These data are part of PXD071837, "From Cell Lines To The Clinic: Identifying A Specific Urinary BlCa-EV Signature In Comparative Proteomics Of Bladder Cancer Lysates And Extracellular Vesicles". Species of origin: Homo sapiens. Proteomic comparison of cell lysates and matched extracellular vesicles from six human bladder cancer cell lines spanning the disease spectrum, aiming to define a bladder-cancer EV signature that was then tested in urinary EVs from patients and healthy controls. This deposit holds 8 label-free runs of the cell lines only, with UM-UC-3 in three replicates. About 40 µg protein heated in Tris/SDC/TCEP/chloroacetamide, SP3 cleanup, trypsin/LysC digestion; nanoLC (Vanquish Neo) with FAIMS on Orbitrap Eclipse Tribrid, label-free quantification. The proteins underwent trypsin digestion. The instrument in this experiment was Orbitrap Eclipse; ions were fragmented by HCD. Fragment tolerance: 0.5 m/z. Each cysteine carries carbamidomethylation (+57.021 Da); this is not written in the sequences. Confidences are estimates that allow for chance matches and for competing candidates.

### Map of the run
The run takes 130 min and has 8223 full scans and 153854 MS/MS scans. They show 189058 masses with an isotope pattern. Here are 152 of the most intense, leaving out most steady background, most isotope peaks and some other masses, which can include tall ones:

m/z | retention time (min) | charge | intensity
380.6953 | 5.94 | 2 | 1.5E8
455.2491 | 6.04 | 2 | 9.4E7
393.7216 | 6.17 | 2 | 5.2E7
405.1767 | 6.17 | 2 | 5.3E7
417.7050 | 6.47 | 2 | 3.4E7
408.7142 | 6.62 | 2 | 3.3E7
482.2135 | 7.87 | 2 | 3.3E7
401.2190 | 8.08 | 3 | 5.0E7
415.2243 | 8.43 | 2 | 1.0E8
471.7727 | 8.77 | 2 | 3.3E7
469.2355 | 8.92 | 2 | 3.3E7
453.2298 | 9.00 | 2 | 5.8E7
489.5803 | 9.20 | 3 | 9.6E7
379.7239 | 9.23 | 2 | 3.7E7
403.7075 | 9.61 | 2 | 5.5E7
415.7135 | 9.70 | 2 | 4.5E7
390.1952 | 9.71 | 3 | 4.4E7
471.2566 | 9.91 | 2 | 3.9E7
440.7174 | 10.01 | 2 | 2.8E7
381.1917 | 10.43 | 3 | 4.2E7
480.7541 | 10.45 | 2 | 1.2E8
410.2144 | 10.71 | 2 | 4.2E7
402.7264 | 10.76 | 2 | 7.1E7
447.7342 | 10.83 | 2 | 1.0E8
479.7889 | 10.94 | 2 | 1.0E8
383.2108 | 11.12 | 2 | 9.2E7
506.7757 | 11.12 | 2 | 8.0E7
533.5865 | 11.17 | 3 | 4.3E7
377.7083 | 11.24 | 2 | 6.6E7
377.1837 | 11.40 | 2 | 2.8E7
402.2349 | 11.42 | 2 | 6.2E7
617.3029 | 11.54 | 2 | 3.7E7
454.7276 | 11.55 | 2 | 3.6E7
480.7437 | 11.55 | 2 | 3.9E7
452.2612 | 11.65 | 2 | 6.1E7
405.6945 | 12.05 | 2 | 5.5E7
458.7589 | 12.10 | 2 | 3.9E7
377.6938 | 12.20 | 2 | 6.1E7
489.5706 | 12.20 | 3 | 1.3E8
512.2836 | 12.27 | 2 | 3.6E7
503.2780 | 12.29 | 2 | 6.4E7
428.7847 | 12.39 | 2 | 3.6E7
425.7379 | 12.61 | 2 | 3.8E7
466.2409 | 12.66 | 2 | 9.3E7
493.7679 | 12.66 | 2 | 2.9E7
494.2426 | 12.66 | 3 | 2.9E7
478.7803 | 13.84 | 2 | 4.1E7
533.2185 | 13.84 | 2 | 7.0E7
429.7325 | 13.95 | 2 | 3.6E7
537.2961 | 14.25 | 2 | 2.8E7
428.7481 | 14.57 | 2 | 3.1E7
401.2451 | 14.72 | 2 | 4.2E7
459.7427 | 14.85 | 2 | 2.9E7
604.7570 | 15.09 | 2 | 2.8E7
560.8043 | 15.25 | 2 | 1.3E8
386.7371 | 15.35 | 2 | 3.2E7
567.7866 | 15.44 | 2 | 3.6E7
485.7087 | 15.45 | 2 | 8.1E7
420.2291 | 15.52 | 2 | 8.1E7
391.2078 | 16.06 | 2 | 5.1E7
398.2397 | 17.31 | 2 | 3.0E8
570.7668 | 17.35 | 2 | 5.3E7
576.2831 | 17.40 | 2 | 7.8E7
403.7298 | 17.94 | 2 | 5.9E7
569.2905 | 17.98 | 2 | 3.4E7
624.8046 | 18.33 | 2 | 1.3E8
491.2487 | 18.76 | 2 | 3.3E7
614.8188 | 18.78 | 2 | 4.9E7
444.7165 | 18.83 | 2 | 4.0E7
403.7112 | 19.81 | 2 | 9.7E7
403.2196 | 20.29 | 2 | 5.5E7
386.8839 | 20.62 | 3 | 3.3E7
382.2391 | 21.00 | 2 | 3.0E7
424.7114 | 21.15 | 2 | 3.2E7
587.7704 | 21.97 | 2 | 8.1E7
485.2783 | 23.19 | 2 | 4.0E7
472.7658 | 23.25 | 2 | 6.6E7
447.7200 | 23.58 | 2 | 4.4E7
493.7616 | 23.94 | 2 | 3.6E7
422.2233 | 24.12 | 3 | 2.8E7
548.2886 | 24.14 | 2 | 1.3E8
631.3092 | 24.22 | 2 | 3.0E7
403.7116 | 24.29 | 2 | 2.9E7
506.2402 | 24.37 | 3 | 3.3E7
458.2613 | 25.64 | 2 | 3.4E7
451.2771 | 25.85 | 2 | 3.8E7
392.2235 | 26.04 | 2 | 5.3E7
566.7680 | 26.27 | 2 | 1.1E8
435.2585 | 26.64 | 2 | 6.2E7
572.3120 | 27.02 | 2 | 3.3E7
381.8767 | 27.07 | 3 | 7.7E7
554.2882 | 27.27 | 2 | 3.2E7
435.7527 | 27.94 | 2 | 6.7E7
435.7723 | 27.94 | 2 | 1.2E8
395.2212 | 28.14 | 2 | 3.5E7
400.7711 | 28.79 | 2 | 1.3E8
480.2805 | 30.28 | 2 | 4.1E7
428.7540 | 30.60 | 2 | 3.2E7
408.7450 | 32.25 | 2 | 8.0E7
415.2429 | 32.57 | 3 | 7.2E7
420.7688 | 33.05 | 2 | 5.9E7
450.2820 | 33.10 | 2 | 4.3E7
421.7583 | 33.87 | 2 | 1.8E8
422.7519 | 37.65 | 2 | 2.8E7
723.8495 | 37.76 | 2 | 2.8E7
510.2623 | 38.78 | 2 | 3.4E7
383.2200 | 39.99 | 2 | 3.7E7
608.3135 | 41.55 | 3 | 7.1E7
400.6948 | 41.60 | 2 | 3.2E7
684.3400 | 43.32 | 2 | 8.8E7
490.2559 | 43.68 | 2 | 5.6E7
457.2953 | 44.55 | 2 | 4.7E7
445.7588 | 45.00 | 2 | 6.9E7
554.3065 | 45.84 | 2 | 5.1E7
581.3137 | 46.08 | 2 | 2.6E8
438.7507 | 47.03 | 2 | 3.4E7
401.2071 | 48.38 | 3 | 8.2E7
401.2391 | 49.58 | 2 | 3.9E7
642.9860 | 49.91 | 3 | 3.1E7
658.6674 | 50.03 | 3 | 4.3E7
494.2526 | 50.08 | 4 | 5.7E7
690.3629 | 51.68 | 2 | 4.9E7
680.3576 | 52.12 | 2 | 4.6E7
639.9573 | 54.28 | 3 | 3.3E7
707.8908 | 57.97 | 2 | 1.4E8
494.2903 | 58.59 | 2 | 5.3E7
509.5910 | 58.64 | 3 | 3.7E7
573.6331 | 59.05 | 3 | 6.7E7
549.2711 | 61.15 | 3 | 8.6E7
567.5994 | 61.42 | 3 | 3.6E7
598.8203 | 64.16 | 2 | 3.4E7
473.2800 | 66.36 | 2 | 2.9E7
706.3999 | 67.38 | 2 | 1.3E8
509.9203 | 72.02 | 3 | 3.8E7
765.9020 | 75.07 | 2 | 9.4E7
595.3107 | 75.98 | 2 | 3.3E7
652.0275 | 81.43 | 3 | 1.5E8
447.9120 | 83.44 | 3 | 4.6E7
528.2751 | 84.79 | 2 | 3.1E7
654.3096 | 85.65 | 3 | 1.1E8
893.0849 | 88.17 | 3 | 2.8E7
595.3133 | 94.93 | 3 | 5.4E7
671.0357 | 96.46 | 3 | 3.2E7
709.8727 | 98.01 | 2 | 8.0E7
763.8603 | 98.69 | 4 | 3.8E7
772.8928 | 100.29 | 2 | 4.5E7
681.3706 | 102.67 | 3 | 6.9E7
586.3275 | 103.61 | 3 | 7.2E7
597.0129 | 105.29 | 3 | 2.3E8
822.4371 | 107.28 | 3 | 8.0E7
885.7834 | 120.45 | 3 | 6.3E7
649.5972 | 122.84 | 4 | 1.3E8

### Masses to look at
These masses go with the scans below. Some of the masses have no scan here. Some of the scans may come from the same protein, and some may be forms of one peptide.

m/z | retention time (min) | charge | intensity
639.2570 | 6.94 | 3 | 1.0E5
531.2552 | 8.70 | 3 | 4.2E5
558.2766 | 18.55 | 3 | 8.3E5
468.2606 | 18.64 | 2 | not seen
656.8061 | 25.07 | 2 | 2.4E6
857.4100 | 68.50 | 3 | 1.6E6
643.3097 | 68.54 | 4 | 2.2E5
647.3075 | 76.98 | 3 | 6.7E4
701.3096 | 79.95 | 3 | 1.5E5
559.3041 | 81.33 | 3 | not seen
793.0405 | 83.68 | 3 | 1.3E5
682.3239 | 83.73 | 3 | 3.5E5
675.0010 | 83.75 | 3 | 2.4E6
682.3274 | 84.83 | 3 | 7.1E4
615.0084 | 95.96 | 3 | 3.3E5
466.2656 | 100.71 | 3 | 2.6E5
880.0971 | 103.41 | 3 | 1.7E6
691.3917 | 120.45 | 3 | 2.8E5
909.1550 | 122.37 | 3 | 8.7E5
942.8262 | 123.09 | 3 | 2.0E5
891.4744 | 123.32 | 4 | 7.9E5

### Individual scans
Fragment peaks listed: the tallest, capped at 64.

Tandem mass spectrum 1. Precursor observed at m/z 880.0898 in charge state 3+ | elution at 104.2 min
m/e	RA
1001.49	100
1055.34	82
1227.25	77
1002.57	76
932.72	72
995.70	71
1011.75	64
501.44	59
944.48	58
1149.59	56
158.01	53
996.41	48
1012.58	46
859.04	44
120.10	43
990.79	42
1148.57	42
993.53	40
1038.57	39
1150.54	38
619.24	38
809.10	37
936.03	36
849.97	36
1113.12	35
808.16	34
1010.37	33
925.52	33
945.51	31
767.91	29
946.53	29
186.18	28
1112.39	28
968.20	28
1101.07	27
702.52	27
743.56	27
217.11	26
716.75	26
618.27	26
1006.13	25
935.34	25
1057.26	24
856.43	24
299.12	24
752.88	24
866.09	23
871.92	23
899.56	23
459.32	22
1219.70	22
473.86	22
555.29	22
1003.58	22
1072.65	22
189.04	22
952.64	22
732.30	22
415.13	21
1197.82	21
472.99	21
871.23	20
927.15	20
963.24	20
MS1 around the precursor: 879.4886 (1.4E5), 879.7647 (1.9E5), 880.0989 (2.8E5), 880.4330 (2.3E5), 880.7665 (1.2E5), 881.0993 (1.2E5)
Candidates, best first:
1. NADNN(+0.98)SSAFTALSEERDQLLSQVK 0.50
2. NADN(+0.98)NSSAFTALSEERDQLLSQVK 0.10
3. NADNNSSAFTALSEERDQLLSQ(+0.98)VK 0.05
4. NADNNSSAFTALSEERDQ(+0.98)LLSQVK 0.05
Localization is not certain.
Marked peaks (best match): [(716.75, "y12 2+"), (859.04, "y15 2+"), (932.72, "y16 2+"), (968.20, "y17 2+"), (1011.75, "y18 2+"), (1055.34, "y19 2+"), (1112.39, "y20 2+"), (1227.25, "y22 2+"), (186.18, "b2"), (415.13, "b4"), (767.91, "b15-H2O 2+"), (158.01, "a2"), (120.10, "immonium F")]

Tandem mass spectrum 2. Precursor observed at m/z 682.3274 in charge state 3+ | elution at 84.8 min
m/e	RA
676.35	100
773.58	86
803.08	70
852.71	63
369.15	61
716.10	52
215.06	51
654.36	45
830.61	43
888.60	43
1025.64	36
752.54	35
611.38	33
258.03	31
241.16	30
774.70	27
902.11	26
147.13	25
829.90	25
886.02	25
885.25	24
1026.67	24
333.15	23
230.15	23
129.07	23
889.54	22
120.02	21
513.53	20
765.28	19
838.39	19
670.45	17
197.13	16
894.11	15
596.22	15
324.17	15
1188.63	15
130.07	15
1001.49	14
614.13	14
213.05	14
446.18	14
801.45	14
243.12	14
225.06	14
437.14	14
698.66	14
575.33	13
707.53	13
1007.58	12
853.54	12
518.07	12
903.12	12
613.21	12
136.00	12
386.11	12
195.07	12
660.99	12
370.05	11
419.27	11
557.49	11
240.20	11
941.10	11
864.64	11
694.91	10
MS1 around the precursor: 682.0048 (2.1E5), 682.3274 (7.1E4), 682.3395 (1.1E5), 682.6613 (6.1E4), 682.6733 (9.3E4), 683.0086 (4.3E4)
Candidates, best first:
1. EIVVTDYSDQNLQELEK + a sodium ion in place of a proton (+21.982 Da) (site open) 0.90
Marked peaks: [(147.13, "y1"), (518.07, "y4"), (1001.49, "y8"), (613.21, "y10 2+"), (694.91, "y11 2+"), (752.54, "y12 2+"), (803.08, "y13 2+"), (852.71, "y14 2+"), (902.11, "y15 2+"), (243.12, "b2"), (129.07, "y1-H2O"), (225.06, "b2-H2O"), (941.10, "b16-H2O 2+"), (215.06, "a2"), (324.17, "b3-H2O or y5 2+"), (676.35, "prec-H2O 3+"), (136.00, "immonium Y")]

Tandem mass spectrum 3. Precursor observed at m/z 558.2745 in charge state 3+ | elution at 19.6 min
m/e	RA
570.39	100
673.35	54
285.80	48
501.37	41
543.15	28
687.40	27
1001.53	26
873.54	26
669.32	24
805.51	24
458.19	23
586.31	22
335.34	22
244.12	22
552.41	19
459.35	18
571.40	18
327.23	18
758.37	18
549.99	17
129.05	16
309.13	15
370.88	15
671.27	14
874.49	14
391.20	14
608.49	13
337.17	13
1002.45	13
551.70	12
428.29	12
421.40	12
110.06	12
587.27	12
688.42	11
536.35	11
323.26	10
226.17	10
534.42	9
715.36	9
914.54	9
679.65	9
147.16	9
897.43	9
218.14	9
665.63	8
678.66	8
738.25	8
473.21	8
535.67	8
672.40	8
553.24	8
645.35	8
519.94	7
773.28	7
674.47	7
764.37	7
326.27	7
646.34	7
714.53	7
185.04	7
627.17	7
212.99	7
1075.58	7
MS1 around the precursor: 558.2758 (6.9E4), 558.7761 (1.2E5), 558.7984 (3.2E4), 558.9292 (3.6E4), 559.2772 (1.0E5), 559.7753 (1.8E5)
Candidates, best first:
1. RWDQTADQTPGATPK via the M+1 peak 0.90
Marked peaks: [(147.16, "y1"), (244.12, "y2"), (473.21, "y5"), (570.39, "y6"), (285.80, "y6 2+"), (671.27, "y7"), (914.54, "y9"), (665.63, "y13 2+"), (458.19, "b3"), (586.31, "b4"), (687.40, "b5"), (873.54, "b7"), (1001.53, "b8"), (501.37, "b8 2+"), (551.70, "b9 2+"), (226.17, "y2-H2O"), (326.27, "b2-NH3"), (669.32, "b5-H2O"), (428.29, "b7-H2O 2+"), (129.05, "a1 or y1-H2O"), (327.23, "y3-H2O or y7-H2O 2+"), (758.37, "b6 or y14 2+"), (571.40, "y6 13C"), (672.40, "y7 13C"), (688.42, "b5 13C"), (874.49, "b7 13C"), (1002.45, "b8 13C")]

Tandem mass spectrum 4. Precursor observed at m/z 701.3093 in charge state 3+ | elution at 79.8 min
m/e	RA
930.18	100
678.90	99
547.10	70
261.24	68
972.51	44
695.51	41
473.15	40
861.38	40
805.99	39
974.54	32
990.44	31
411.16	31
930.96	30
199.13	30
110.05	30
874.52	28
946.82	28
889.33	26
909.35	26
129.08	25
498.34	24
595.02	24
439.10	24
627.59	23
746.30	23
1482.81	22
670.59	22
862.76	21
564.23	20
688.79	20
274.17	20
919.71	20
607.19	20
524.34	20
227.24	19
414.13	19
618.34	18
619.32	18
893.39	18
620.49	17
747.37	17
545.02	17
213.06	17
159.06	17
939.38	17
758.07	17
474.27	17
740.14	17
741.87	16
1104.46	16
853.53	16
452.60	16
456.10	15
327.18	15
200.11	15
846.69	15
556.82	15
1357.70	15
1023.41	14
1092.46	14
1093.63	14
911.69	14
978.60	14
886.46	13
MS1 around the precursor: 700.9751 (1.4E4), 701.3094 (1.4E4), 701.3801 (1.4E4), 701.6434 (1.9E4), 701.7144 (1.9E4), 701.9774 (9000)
Candidates, best first:
1. EMLM(+15.99)CDTSGSIQLSEEQK 0.60
Marked peaks: [(861.38, "y7"), (974.54, "y8"), (261.24, "b2"), (1482.81, "b13"), (741.87, "b13 2+"), (129.08, "y1-H2O"), (1023.41, "b9-H2O"), (695.51, "prec-H2O 3+")]

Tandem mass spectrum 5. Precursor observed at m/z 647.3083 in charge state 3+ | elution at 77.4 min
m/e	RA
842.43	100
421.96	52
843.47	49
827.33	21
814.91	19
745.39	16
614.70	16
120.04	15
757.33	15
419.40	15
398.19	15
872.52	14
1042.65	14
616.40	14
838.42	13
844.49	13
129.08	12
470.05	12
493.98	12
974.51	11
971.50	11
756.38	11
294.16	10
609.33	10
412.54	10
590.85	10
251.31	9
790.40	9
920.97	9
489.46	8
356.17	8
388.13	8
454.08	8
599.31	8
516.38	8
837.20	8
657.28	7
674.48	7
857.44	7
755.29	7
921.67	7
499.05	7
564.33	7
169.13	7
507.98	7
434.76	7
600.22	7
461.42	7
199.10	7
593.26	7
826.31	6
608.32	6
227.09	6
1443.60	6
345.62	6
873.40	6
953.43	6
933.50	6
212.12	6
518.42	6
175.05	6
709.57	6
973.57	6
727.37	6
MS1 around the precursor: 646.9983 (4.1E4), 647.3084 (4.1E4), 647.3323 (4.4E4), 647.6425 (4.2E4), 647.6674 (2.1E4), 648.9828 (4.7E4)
Candidates, best first:
1. VPDGKPEN(+0.98)EFAFNAEFK 0.80
2. VPDGKPENEFAFN(+0.98)AEFK 0.10
Localization is not certain.
Marked peaks (best match): [(294.16, "y2"), (212.12, "y3 2+"), (493.98, "y4"), (608.32, "y5"), (755.29, "y6"), (826.31, "y7"), (973.57, "y8"), (609.33, "y10 2+"), (1443.60, "y12"), (872.52, "y15 2+"), (920.97, "y16 2+"), (614.70, "y16 3+"), (838.42, "b8"), (593.26, "b11 2+"), (129.08, "y1-H2O"), (169.13, "a2"), (814.91, "y14 2+ or b15-H2O 2+"), (120.04, "immonium F")]

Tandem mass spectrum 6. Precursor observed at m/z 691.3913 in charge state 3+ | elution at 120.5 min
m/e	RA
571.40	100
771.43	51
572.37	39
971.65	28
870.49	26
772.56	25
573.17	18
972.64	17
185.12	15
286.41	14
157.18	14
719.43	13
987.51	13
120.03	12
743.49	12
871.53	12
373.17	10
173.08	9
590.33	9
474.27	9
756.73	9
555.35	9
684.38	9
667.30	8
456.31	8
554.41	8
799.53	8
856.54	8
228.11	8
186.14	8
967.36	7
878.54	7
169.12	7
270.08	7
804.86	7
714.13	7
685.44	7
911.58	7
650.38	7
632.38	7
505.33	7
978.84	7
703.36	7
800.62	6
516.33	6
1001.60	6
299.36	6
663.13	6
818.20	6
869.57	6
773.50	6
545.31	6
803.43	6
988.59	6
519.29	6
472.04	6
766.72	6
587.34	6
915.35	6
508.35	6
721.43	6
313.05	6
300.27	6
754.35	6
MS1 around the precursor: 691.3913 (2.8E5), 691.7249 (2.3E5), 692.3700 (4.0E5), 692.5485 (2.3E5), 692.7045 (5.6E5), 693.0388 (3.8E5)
Candidates, best first:
1. ALNAGYILNGLTVSIPGLER via the M+1 peak 0.90
Marked peaks: [(474.27, "y4"), (286.41, "y5 2+"), (684.38, "y6"), (771.43, "y7"), (870.49, "y8"), (971.65, "y9"), (185.12, "b2"), (590.33, "b6"), (703.36, "b7"), (987.51, "b10"), (456.31, "y4-H2O"), (667.30, "y6-NH3"), (157.18, "a2 or y1-H2O"), (571.40, "y5 or y11 2+"), (772.56, "y7 13C"), (871.53, "y8 13C"), (972.64, "y9 13C"), (988.59, "b10 13C")]

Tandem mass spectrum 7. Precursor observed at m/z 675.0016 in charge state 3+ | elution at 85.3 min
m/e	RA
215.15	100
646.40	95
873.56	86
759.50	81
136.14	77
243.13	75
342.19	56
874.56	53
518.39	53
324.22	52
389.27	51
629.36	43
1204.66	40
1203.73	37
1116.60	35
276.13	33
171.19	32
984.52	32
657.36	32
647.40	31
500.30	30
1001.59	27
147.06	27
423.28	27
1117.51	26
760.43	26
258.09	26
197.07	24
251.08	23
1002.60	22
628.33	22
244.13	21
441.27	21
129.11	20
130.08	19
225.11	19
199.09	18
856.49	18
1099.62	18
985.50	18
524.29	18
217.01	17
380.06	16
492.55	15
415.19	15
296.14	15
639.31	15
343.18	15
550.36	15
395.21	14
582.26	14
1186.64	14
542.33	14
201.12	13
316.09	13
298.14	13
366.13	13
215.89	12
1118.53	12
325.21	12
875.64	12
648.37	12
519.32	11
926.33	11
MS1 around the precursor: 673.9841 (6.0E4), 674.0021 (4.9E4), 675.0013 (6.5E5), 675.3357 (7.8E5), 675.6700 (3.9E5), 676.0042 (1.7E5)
Compared with scan 2, the neutral mass is about 21.98 Da lighter. Recurring here: scan 2's b2, y1, y4 and y8.
Candidates, best first:
1. EIVVTDYSDQNLQELEK 0.99
Marked peaks: [(147.06, "y1"), (276.13, "y2"), (389.27, "y3"), (518.39, "y4"), (646.40, "y5"), (759.50, "y6"), (873.56, "y7"), (1001.59, "y8"), (1116.60, "y9"), (1203.73, "y10"), (243.13, "b2"), (342.19, "b3"), (441.27, "b4"), (542.33, "b5"), (657.36, "b6"), (129.11, "y1-H2O"), (500.30, "y4-H2O"), (628.33, "y5-H2O"), (856.49, "y7-NH3"), (1186.64, "y10-NH3"), (225.11, "b2-H2O"), (423.28, "b4-H2O"), (524.29, "b5-H2O"), (639.31, "b6-H2O"), (215.15, "a2"), (629.36, "y5-NH3 or a6"), (136.14, "immonium Y"), (519.32, "y4 13C"), (647.40, "y5 13C"), (760.43, "y6 13C"), (1117.51, "y9 13C")]

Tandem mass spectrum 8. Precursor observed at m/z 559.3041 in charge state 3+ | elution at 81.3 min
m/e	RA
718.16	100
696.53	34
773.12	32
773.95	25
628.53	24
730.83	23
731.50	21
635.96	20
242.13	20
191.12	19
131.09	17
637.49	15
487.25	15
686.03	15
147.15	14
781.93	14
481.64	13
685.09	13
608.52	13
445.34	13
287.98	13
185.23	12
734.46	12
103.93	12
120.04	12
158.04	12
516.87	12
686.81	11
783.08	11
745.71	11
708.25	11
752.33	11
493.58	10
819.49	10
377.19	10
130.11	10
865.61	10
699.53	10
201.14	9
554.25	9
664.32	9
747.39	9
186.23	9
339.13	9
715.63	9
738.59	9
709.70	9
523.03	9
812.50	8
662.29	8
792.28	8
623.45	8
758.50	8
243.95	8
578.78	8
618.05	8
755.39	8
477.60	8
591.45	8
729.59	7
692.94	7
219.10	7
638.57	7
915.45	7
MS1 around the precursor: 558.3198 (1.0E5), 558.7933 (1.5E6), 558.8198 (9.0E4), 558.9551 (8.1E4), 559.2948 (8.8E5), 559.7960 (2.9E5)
Candidates, best first:
1. LKAKPVSSLNECTTK 0.35
Marked peaks: [(147.15, "y1"), (752.33, "y6"), (865.61, "y7"), (718.16, "y13 2+"), (781.93, "y14 2+"), (242.13, "b2"), (637.49, "b6"), (664.32, "b12 2+"), (130.11, "y1-NH3"), (773.12, "y14-H2O 2+"), (638.57, "b6 13C")]

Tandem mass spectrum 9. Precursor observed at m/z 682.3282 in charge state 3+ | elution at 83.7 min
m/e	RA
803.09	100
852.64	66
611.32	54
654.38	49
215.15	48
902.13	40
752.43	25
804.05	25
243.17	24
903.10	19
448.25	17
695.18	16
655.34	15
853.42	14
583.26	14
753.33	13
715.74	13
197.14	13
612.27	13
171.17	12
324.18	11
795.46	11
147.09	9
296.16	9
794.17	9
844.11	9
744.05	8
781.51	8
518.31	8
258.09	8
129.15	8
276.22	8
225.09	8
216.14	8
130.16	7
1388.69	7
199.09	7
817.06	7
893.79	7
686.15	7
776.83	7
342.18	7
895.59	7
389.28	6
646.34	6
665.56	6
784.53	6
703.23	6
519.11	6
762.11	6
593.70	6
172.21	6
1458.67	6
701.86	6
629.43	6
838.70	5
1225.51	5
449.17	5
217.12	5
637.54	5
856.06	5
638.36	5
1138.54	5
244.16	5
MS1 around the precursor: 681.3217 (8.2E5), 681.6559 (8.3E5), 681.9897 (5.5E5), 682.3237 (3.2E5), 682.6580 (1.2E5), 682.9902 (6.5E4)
Candidates, best first: no reliable match

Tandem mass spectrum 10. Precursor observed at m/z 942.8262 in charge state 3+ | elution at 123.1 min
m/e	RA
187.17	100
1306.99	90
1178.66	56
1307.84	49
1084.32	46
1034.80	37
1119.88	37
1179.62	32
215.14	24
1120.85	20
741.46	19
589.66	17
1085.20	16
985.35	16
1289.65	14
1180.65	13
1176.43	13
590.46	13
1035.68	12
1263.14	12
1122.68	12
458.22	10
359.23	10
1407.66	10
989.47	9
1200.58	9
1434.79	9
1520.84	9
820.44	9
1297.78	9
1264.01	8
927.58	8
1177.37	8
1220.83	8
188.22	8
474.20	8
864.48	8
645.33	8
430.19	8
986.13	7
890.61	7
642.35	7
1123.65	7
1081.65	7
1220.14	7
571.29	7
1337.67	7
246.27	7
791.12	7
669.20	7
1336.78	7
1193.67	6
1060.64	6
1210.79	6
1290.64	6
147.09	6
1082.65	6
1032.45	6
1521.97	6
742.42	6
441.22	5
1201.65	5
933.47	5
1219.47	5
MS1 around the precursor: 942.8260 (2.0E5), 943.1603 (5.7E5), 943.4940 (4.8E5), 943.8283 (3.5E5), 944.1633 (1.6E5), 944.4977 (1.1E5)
Candidates, best first:
1. TISSSLAVVDLIDAIQPGCINYDLVK and a sodium ion in place of a proton (+21.982 Da), position not fixed by the fragments 0.90
Marked peaks: [(147.09, "y1"), (246.27, "y2"), (359.23, "y3"), (474.20, "y4"), (864.48, "y7"), (1081.65, "y9"), (1178.66, "y10"), (985.35, "y17 2+"), (1034.80, "y18 2+"), (1084.32, "y19 2+"), (1119.88, "y20 2+"), (1176.43, "y21 2+"), (1263.14, "y23 2+"), (1306.99, "y24 2+"), (215.14, "b2"), (1336.78, "b13"), (669.20, "b13 2+"), (1407.66, "b14"), (1520.84, "b15"), (1289.65, "y11-NH3"), (1210.79, "y22-H2O 2+"), (1297.78, "y24-H2O 2+"), (458.22, "b5-H2O"), (571.29, "b6-H2O"), (642.35, "b7-H2O"), (741.46, "b8-H2O"), (187.17, "a2"), (1193.67, "a12"), (742.42, "b8-H2O 13C"), (1082.65, "y9 13C"), (1179.62, "y10 13C"), (1290.64, "y11-NH3 13C"), (1337.67, "b13 13C"), (1521.97, "b15 13C")]

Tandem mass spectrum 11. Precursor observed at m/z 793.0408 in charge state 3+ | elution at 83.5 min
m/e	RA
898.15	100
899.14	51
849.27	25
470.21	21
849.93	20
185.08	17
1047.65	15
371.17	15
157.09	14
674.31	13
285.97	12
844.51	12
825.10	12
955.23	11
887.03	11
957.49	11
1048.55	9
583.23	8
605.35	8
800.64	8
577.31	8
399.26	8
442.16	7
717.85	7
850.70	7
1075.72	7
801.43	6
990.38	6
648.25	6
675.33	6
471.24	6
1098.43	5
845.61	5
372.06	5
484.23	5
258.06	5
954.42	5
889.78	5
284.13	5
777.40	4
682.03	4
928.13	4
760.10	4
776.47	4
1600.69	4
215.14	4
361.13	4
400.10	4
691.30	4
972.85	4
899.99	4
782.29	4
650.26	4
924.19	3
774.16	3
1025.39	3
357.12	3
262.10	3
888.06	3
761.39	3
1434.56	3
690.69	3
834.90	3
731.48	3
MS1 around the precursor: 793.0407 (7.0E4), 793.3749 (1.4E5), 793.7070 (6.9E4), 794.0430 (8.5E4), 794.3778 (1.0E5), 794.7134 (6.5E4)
Candidates, best first:
1. AIVDALPPPCESACTVPTDVDK and a sodium ion in place of a proton (+21.982 Da), position not fixed by the fragments 0.90
Marked peaks: [(262.10, "y2"), (361.13, "y3"), (577.31, "y5"), (674.31, "y6"), (1600.69, "y14"), (800.64, "y14 2+"), (849.27, "y15 2+"), (898.15, "y16 2+"), (954.42, "y17 2+"), (990.38, "y18 2+"), (1047.65, "y19 2+"), (185.08, "b2"), (284.13, "b3"), (399.26, "b4"), (470.21, "b5"), (583.23, "b6"), (777.40, "b8"), (157.09, "a2"), (371.17, "a4"), (471.24, "b5 13C"), (675.33, "y6 13C")]

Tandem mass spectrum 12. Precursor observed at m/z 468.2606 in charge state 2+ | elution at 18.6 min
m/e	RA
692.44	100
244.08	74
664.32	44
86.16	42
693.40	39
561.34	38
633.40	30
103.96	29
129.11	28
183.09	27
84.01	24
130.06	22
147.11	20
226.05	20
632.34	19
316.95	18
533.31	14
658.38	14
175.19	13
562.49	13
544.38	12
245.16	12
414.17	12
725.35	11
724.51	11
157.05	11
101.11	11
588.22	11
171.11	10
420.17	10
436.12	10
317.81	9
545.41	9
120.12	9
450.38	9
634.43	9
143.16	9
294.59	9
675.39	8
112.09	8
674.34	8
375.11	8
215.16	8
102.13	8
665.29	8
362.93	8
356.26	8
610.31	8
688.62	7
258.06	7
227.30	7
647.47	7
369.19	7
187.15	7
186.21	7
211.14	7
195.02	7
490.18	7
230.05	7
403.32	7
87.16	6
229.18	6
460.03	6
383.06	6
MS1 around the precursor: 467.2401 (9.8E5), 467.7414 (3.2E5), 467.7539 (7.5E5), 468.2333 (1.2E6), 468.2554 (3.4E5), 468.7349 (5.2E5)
Candidates, best first:
1. RFVSAMPK 0.99
Marked peaks: [(147.11, "y1"), (244.08, "y2"), (533.31, "y5"), (632.34, "y6"), (403.32, "b3"), (490.18, "b4"), (561.34, "b5"), (692.44, "b6"), (544.38, "b5-NH3"), (674.34, "b6-H2O"), (675.39, "b6-NH3"), (129.11, "a1 or y1-H2O"), (375.11, "y3 or a3"), (103.96, "immonium M"), (120.12, "immonium F"), (562.49, "b5 13C"), (693.40, "b6 13C")]

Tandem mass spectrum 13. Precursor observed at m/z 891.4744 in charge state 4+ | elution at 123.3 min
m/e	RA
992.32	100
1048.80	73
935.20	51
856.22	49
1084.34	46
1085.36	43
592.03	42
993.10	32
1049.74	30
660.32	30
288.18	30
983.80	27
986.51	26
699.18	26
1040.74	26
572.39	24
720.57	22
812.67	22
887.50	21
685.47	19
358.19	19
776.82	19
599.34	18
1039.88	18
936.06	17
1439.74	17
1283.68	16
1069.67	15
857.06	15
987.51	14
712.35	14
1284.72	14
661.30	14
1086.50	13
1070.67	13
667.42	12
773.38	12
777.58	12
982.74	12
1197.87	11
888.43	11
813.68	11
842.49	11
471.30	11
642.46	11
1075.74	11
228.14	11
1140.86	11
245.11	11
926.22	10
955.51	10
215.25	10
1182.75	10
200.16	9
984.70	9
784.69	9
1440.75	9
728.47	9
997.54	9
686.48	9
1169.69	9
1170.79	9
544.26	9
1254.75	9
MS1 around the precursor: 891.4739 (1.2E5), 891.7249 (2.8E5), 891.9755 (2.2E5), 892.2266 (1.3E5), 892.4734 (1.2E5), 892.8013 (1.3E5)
Candidates, best first:
1. LTPFIIQENLNLALNSASAIGCHVVNIGAEDLR 0.99
Marked peaks: [(288.18, "y2"), (660.32, "y6"), (773.38, "y7"), (887.50, "y8"), (986.51, "y9"), (1439.74, "y13"), (720.57, "y13 2+"), (856.22, "y16 2+"), (935.20, "y18 2+"), (992.32, "y19 2+"), (1048.80, "y20 2+"), (1084.34, "y21 2+"), (1140.86, "y22 2+"), (1197.87, "y23 2+"), (215.25, "b2"), (572.39, "b5"), (685.47, "b6"), (1169.69, "b10"), (1283.68, "b11"), (667.42, "b6-H2O"), (661.30, "y6 13C"), (686.48, "b6 13C"), (888.43, "y8 13C"), (987.51, "y9 13C"), (1284.72, "b11 13C"), (1440.75, "y13 13C")]

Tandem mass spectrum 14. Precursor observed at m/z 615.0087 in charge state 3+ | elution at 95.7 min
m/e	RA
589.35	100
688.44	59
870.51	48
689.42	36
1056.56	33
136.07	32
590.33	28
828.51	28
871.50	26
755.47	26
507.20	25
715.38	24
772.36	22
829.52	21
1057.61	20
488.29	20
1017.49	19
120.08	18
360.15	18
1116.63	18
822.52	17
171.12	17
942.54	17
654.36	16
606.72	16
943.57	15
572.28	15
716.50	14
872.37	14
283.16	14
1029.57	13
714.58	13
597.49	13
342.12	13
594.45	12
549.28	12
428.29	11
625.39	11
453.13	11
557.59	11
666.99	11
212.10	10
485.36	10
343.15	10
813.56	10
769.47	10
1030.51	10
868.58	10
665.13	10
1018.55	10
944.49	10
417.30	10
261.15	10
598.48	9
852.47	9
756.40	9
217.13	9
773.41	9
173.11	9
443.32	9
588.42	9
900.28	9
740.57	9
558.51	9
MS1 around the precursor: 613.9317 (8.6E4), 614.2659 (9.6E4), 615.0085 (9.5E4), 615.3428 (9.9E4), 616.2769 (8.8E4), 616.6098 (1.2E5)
Candidates, best first:
1. YPNLQVIGGNVVTAAQAK 0.99
Marked peaks: [(417.30, "y4"), (589.35, "y6"), (688.44, "y7"), (261.15, "b2"), (715.38, "b6"), (828.51, "b7"), (942.54, "b9"), (1056.56, "b10"), (813.56, "b16 2+"), (572.28, "y6-NH3"), (769.47, "y8-H2O"), (740.57, "b15-H2O 2+"), (488.29, "y5 or b4"), (136.07, "immonium Y"), (590.33, "y6 13C"), (716.50, "b6 13C"), (1057.61, "b10 13C")]

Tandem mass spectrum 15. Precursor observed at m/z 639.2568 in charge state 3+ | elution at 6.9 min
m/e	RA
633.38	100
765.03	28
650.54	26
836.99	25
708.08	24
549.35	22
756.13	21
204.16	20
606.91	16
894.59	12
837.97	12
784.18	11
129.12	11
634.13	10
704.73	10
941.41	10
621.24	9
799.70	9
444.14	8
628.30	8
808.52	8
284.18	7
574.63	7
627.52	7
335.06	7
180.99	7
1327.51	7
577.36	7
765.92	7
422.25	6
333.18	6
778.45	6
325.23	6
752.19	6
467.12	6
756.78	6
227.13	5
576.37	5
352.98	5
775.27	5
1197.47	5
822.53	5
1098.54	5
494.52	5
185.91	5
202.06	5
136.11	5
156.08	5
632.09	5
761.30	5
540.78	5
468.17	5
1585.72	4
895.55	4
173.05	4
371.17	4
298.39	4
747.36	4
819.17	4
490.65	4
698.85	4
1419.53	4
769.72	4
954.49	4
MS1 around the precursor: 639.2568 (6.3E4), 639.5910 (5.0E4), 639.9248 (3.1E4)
Candidates, best first:
1. QN(+0.98)GSNDSDRYSDNEEGK 0.90
Marked peaks: [(204.16, "y2"), (333.18, "y3"), (576.37, "y5"), (778.45, "y7"), (941.41, "y8"), (549.35, "y9 2+"), (606.91, "y10 2+"), (650.54, "y11 2+"), (708.08, "y12 2+"), (765.03, "y13 2+"), (808.52, "y14 2+"), (836.99, "y15 2+"), (894.59, "y16 2+"), (819.17, "b8"), (129.12, "y1-H2O"), (444.14, "y4-H2O"), (761.30, "y7-NH3"), (698.85, "y12-H2O 2+"), (227.13, "b2-NH3"), (284.18, "b3-NH3"), (371.17, "b4-NH3"), (756.13, "y13-H2O 2+ or y13-NH3 2+"), (799.70, "y14-H2O 2+ or y14-NH3 2+"), (633.38, "prec-H2O 3+"), (136.11, "immonium Y")]

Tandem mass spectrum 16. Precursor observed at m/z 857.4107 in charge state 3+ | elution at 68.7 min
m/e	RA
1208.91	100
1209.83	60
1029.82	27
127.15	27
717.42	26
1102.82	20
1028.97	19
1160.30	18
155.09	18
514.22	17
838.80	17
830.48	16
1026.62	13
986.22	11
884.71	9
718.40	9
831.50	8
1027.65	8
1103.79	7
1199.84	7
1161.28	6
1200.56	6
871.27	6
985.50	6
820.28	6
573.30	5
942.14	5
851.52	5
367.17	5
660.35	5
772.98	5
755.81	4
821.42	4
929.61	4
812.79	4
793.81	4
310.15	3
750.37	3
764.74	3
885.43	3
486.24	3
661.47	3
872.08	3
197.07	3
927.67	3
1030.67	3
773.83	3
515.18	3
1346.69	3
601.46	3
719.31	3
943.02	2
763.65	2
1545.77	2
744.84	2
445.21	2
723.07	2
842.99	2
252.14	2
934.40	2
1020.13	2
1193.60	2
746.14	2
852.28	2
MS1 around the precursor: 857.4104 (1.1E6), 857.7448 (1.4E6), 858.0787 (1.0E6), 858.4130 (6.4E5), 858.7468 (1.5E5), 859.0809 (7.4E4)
Candidates, best first:
1. GPPDFSSDEEREPTPVLGSGAAAAGR 0.99
Marked peaks: [(445.21, "y5"), (573.30, "y7"), (660.35, "y8"), (717.42, "y9"), (830.48, "y10"), (929.61, "y11"), (1026.62, "y12"), (884.71, "y18 2+"), (942.14, "y19 2+"), (985.50, "y20 2+"), (1028.97, "y21 2+"), (1102.82, "y22 2+"), (1160.30, "y23 2+"), (1208.91, "y24 2+"), (838.80, "y25 3+"), (155.09, "b2"), (252.14, "b3"), (367.17, "b4"), (514.22, "b5"), (1346.69, "b12"), (772.98, "b14 2+"), (927.67, "b17 2+"), (127.15, "a2"), (486.24, "a5"), (515.18, "b5 13C"), (718.40, "y9 13C"), (831.50, "y10 13C"), (1027.65, "y12 13C")]

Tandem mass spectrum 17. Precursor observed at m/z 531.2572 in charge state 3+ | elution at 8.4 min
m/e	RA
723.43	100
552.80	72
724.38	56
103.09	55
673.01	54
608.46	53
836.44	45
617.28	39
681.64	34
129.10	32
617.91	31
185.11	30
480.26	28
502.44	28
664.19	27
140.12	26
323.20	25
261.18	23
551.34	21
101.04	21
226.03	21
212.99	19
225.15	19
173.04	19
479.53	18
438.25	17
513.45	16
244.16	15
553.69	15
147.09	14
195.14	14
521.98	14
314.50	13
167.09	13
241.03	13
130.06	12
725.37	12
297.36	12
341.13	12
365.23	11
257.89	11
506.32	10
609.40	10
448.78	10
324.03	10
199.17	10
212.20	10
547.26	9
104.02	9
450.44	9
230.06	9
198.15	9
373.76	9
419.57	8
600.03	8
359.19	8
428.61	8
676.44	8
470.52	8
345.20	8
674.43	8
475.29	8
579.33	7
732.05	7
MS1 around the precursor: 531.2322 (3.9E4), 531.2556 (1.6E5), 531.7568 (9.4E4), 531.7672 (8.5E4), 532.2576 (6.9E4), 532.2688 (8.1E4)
Candidates, best first:
1. ETQETQERDTLNK 0.99
Marked peaks: [(147.09, "y1"), (261.18, "y2"), (475.29, "y4"), (373.76, "y6 2+"), (438.25, "y7 2+"), (502.44, "y8 2+"), (552.80, "y9 2+"), (617.28, "y10 2+"), (681.64, "y11 2+"), (732.05, "y12 2+"), (723.43, "b12 2+"), (129.10, "y1-H2O"), (212.99, "b2-H2O"), (341.13, "b3-H2O"), (359.19, "b3 or b6 2+")]

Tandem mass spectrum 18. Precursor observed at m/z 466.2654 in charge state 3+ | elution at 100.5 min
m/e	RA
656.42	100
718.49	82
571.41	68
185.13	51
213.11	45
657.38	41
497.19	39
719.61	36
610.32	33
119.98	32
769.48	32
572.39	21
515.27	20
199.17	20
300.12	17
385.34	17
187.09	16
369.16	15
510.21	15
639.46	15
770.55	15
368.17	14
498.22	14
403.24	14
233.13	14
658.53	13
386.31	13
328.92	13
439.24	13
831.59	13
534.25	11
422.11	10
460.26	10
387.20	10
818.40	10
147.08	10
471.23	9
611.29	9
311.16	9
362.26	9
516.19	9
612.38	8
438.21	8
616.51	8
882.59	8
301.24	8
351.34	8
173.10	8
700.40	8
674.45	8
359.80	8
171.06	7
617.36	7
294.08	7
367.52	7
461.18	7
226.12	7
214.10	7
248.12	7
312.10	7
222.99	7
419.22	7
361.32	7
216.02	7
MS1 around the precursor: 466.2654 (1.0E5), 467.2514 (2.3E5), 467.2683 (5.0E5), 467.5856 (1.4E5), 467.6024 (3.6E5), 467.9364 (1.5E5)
Candidates, best first:
1. GQPDEELKPKKK 0.35
Marked peaks: [(147.08, "y1"), (403.24, "y3"), (248.12, "y6 3+"), (656.42, "b6"), (328.92, "b6 2+"), (769.48, "b7"), (510.21, "b5-NH3"), (385.34, "b7 2+ or y3-H2O"), (657.38, "b6 13C"), (770.55, "b7 13C")]

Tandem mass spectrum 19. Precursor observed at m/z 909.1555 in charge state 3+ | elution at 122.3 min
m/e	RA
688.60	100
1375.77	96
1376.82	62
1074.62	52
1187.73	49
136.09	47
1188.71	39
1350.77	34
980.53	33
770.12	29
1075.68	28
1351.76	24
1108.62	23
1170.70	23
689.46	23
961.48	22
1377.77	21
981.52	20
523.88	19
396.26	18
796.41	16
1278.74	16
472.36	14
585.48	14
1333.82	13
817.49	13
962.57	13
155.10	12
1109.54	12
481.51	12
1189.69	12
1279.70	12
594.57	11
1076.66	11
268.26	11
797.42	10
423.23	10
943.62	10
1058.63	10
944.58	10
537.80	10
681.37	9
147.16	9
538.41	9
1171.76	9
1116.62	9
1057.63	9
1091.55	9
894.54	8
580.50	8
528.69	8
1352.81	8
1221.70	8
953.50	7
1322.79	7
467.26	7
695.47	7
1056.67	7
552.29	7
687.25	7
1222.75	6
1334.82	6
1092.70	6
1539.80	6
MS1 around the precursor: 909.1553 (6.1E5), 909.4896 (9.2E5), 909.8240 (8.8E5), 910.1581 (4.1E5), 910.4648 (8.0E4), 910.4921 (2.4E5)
Candidates, best first:
1. QVEHPLLSGLLYPGLQALDEEYLK 0.99
Marked peaks: [(147.16, "y1"), (423.23, "y3"), (552.29, "y4"), (681.37, "y5"), (796.41, "y6"), (980.53, "y8"), (1108.62, "y9"), (1221.70, "y10"), (1278.74, "y11"), (1375.77, "y12"), (688.60, "y12 2+"), (770.12, "y13 2+"), (1116.62, "y20 2+"), (817.49, "b7"), (961.48, "b9"), (481.51, "b9 2+"), (1074.62, "b10"), (537.80, "b10 2+"), (1187.73, "b11"), (594.57, "b11 2+"), (1350.77, "b12"), (1091.55, "y9-NH3"), (687.25, "b6-NH3"), (943.62, "b9-H2O"), (1056.67, "b10-H2O"), (1057.63, "b10-NH3"), (1170.70, "b11-NH3"), (1322.79, "a12"), (136.09, "immonium Y"), (797.42, "y6 13C"), (981.52, "y8 13C"), (1075.68, "b10 13C"), (1092.70, "y9-NH3 13C"), (1109.54, "y9 13C"), (1171.76, "b11-NH3 13C"), (1188.71, "b11 13C"), (1222.75, "y10 13C"), (1279.70, "y11 13C"), (1351.76, "b12 13C"), (1376.82, "y12 13C")]

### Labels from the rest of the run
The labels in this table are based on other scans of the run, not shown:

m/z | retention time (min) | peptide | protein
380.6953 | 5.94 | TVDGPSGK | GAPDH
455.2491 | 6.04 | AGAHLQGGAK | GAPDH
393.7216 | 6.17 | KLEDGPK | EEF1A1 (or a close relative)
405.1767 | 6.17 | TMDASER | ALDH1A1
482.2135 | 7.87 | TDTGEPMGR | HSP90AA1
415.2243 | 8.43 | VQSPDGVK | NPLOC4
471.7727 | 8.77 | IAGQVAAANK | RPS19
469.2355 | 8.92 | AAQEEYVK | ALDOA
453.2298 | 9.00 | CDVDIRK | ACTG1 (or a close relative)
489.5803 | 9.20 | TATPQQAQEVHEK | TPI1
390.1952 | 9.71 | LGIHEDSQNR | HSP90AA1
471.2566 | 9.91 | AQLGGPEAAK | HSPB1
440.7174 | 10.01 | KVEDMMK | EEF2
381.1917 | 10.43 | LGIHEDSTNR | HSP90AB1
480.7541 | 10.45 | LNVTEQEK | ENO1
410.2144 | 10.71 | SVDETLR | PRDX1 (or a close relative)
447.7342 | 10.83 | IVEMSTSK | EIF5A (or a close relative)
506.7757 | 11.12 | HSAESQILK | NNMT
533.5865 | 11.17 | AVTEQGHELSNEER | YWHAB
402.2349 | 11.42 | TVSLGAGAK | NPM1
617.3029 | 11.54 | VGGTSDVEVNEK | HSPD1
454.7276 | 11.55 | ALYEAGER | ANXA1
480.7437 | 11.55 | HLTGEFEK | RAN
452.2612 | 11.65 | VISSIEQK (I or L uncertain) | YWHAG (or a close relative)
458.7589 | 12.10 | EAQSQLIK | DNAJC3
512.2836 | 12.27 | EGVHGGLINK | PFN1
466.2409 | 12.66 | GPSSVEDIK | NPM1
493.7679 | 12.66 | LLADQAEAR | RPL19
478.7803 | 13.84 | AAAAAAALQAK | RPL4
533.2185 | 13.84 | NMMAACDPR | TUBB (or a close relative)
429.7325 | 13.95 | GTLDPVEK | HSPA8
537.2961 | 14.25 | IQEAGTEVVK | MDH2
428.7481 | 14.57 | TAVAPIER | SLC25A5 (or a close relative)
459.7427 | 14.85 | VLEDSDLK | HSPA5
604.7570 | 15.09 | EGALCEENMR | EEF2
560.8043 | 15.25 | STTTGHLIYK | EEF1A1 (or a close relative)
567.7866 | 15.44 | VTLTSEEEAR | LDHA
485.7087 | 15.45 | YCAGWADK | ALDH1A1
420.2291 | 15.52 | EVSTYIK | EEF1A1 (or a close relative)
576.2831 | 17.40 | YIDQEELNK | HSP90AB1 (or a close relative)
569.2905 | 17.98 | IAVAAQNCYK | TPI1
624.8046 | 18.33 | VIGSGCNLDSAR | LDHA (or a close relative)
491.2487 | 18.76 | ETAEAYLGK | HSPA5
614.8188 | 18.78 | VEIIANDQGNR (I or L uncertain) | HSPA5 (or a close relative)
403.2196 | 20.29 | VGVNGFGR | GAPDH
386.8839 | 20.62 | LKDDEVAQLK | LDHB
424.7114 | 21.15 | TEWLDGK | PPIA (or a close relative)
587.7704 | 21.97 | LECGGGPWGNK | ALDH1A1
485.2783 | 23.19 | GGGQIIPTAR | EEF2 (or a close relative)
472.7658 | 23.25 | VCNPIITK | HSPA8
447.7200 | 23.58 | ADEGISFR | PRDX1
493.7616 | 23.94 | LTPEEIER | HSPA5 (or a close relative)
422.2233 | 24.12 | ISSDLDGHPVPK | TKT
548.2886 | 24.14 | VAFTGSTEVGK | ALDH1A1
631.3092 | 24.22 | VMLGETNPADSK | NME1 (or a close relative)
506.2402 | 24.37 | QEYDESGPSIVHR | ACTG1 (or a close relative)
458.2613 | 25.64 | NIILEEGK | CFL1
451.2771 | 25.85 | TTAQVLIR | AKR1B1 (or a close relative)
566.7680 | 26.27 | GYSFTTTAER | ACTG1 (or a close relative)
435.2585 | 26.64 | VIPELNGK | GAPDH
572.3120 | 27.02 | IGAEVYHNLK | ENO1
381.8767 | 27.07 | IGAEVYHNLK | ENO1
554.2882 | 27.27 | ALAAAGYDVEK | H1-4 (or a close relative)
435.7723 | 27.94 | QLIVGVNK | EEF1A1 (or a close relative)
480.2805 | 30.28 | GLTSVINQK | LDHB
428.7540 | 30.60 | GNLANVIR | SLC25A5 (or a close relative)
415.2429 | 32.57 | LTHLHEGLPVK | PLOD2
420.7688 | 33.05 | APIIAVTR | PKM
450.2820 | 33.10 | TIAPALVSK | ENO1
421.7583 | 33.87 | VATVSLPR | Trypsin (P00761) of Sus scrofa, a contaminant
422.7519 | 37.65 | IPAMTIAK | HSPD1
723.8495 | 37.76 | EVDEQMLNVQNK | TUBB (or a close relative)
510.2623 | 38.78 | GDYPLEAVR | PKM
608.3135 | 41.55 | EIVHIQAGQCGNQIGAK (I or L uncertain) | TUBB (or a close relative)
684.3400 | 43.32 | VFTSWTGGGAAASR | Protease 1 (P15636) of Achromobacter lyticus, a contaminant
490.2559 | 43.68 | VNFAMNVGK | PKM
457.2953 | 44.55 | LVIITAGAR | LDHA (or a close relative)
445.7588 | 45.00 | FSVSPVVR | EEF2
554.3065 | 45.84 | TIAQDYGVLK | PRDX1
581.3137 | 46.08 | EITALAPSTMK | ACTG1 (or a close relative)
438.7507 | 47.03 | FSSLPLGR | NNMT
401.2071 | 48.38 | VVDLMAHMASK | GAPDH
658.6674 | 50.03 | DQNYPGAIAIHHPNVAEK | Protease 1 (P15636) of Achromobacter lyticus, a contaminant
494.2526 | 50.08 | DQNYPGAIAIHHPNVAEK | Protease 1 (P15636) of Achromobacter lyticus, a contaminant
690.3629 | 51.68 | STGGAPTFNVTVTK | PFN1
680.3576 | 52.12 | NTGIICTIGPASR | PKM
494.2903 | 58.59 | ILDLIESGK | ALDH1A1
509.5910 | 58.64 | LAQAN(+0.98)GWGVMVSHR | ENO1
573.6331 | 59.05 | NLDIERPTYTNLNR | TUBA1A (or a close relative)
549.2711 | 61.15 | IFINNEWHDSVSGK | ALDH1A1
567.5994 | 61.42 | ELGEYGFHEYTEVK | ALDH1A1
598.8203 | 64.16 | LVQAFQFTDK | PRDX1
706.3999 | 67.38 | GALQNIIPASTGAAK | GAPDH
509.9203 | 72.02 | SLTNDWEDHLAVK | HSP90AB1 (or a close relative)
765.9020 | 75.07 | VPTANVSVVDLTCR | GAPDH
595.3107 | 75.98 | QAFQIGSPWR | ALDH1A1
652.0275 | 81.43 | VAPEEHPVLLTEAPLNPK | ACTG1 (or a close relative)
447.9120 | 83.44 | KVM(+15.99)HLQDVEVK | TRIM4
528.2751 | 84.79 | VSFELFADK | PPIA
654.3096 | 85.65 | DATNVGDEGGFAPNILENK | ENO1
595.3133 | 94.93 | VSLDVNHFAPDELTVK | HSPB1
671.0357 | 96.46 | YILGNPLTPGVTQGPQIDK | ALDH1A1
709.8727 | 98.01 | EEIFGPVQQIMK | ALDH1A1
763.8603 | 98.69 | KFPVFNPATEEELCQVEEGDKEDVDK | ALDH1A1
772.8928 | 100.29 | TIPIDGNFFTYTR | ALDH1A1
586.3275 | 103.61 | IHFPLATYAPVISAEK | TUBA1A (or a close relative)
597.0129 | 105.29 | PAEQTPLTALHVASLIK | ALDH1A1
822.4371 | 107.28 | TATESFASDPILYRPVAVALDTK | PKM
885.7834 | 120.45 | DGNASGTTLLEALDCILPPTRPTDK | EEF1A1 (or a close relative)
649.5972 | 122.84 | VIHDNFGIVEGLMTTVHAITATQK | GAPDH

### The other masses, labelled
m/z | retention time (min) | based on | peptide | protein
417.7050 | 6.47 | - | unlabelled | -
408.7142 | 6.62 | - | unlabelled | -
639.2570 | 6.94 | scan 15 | QN(+0.98)GSNDSDRYSDNEEGK | TMPO
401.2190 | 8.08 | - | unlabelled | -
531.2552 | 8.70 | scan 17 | ETQETQERDTLNK | MTIF3
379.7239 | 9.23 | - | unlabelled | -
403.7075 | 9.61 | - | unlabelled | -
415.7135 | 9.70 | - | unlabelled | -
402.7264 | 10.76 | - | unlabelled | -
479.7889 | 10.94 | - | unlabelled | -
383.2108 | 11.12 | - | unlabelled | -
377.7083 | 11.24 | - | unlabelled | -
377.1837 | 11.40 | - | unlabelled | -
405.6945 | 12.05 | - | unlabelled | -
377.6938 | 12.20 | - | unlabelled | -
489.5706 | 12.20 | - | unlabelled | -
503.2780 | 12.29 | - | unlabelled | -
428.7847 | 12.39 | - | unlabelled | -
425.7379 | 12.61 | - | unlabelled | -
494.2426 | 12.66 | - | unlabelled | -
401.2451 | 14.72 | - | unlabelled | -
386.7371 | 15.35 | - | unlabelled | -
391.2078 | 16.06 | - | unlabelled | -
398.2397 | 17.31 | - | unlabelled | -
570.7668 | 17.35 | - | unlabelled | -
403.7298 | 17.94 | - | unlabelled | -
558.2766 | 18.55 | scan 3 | RWDQTADQTPGATPK via the M+1 peak | SF3B1
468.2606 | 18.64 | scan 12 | RFVSAMPK | GAPVD1
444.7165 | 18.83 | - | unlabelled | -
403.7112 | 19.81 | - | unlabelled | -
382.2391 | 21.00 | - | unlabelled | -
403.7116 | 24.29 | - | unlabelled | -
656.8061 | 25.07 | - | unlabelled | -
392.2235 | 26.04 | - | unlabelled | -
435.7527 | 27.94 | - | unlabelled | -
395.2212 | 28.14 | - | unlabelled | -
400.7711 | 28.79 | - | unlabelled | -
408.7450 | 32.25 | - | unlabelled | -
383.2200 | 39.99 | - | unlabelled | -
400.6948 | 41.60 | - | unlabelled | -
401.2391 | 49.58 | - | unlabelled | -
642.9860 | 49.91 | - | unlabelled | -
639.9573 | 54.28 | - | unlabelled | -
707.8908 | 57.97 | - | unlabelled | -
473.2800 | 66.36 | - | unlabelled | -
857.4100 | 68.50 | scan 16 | GPPDFSSDEEREPTPVLGSGAAAAGR | TMPO
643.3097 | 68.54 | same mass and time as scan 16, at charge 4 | GPPDFSSDEEREPTPVLGSGAAAAGR | TMPO
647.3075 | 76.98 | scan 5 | VPDGKPEN(+0.98)EFAFNAEFK (site uncertain) | PPA1
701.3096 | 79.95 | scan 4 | EMLM(+15.99)CDTSGSIQLSEEQK (uncertain) | RACGAP1, if the peptide is right
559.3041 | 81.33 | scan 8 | LKAKPVSSLNECTTK (only a guess) | -
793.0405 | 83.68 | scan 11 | AIVDALPPPCESACTVPTDVDK with a sodium ion in place of a proton (+21.982 Da); the site is not settled | PPA1
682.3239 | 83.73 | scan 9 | unlabelled | -
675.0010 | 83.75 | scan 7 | EIVVTDYSDQNLQELEK | NNMT
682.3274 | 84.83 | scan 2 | EIVVTDYSDQNLQELEK, carrying a sodium ion in place of a proton (+21.982 Da) at an undetermined site | NNMT
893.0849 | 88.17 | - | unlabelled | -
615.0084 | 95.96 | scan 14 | YPNLQVIGGNVVTAAQAK | IMPDH2
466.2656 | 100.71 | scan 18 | GQPDEELKPKKK (only a guess) | YARS1, if the peptide is right
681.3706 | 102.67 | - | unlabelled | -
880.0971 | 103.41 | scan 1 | NADNN(+0.98)SSAFTALSEERDQLLSQVK (only a guess) | GOLGB1, if the peptide is right
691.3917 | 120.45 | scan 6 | ALNAGYILNGLTVSIPGLER via the M+1 peak | COPG1
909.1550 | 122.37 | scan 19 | QVEHPLLSGLLYPGLQALDEEYLK | YARS1
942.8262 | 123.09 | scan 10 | TISSSLAVVDLIDAIQPGCINYDLVK plus a sodium ion in place of a proton (+21.982 Da), site not determined | PLS3
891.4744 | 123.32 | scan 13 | LTPFIIQENLNLALNSASAIGCHVVNIGAEDLR | PLS3

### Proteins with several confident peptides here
- Scans 5 and 11: 2 peptides of Inorganic pyrophosphatase (PPA1, Q15181). These scans cover residues 195-211 and 261-282 of its 289 residues.
- Scans 10 and 13: 2 peptides of Plastin-3 (PLS3, P13797). These scans cover residues 188-220 and 548-573 of its 630 residues.
- Scans 15 and 16: 2 peptides of Lamina-associated polypeptide 2, isoform alpha (TMPO, P42166). These scans cover residues 61-86 and 174-190 of its 694 residues.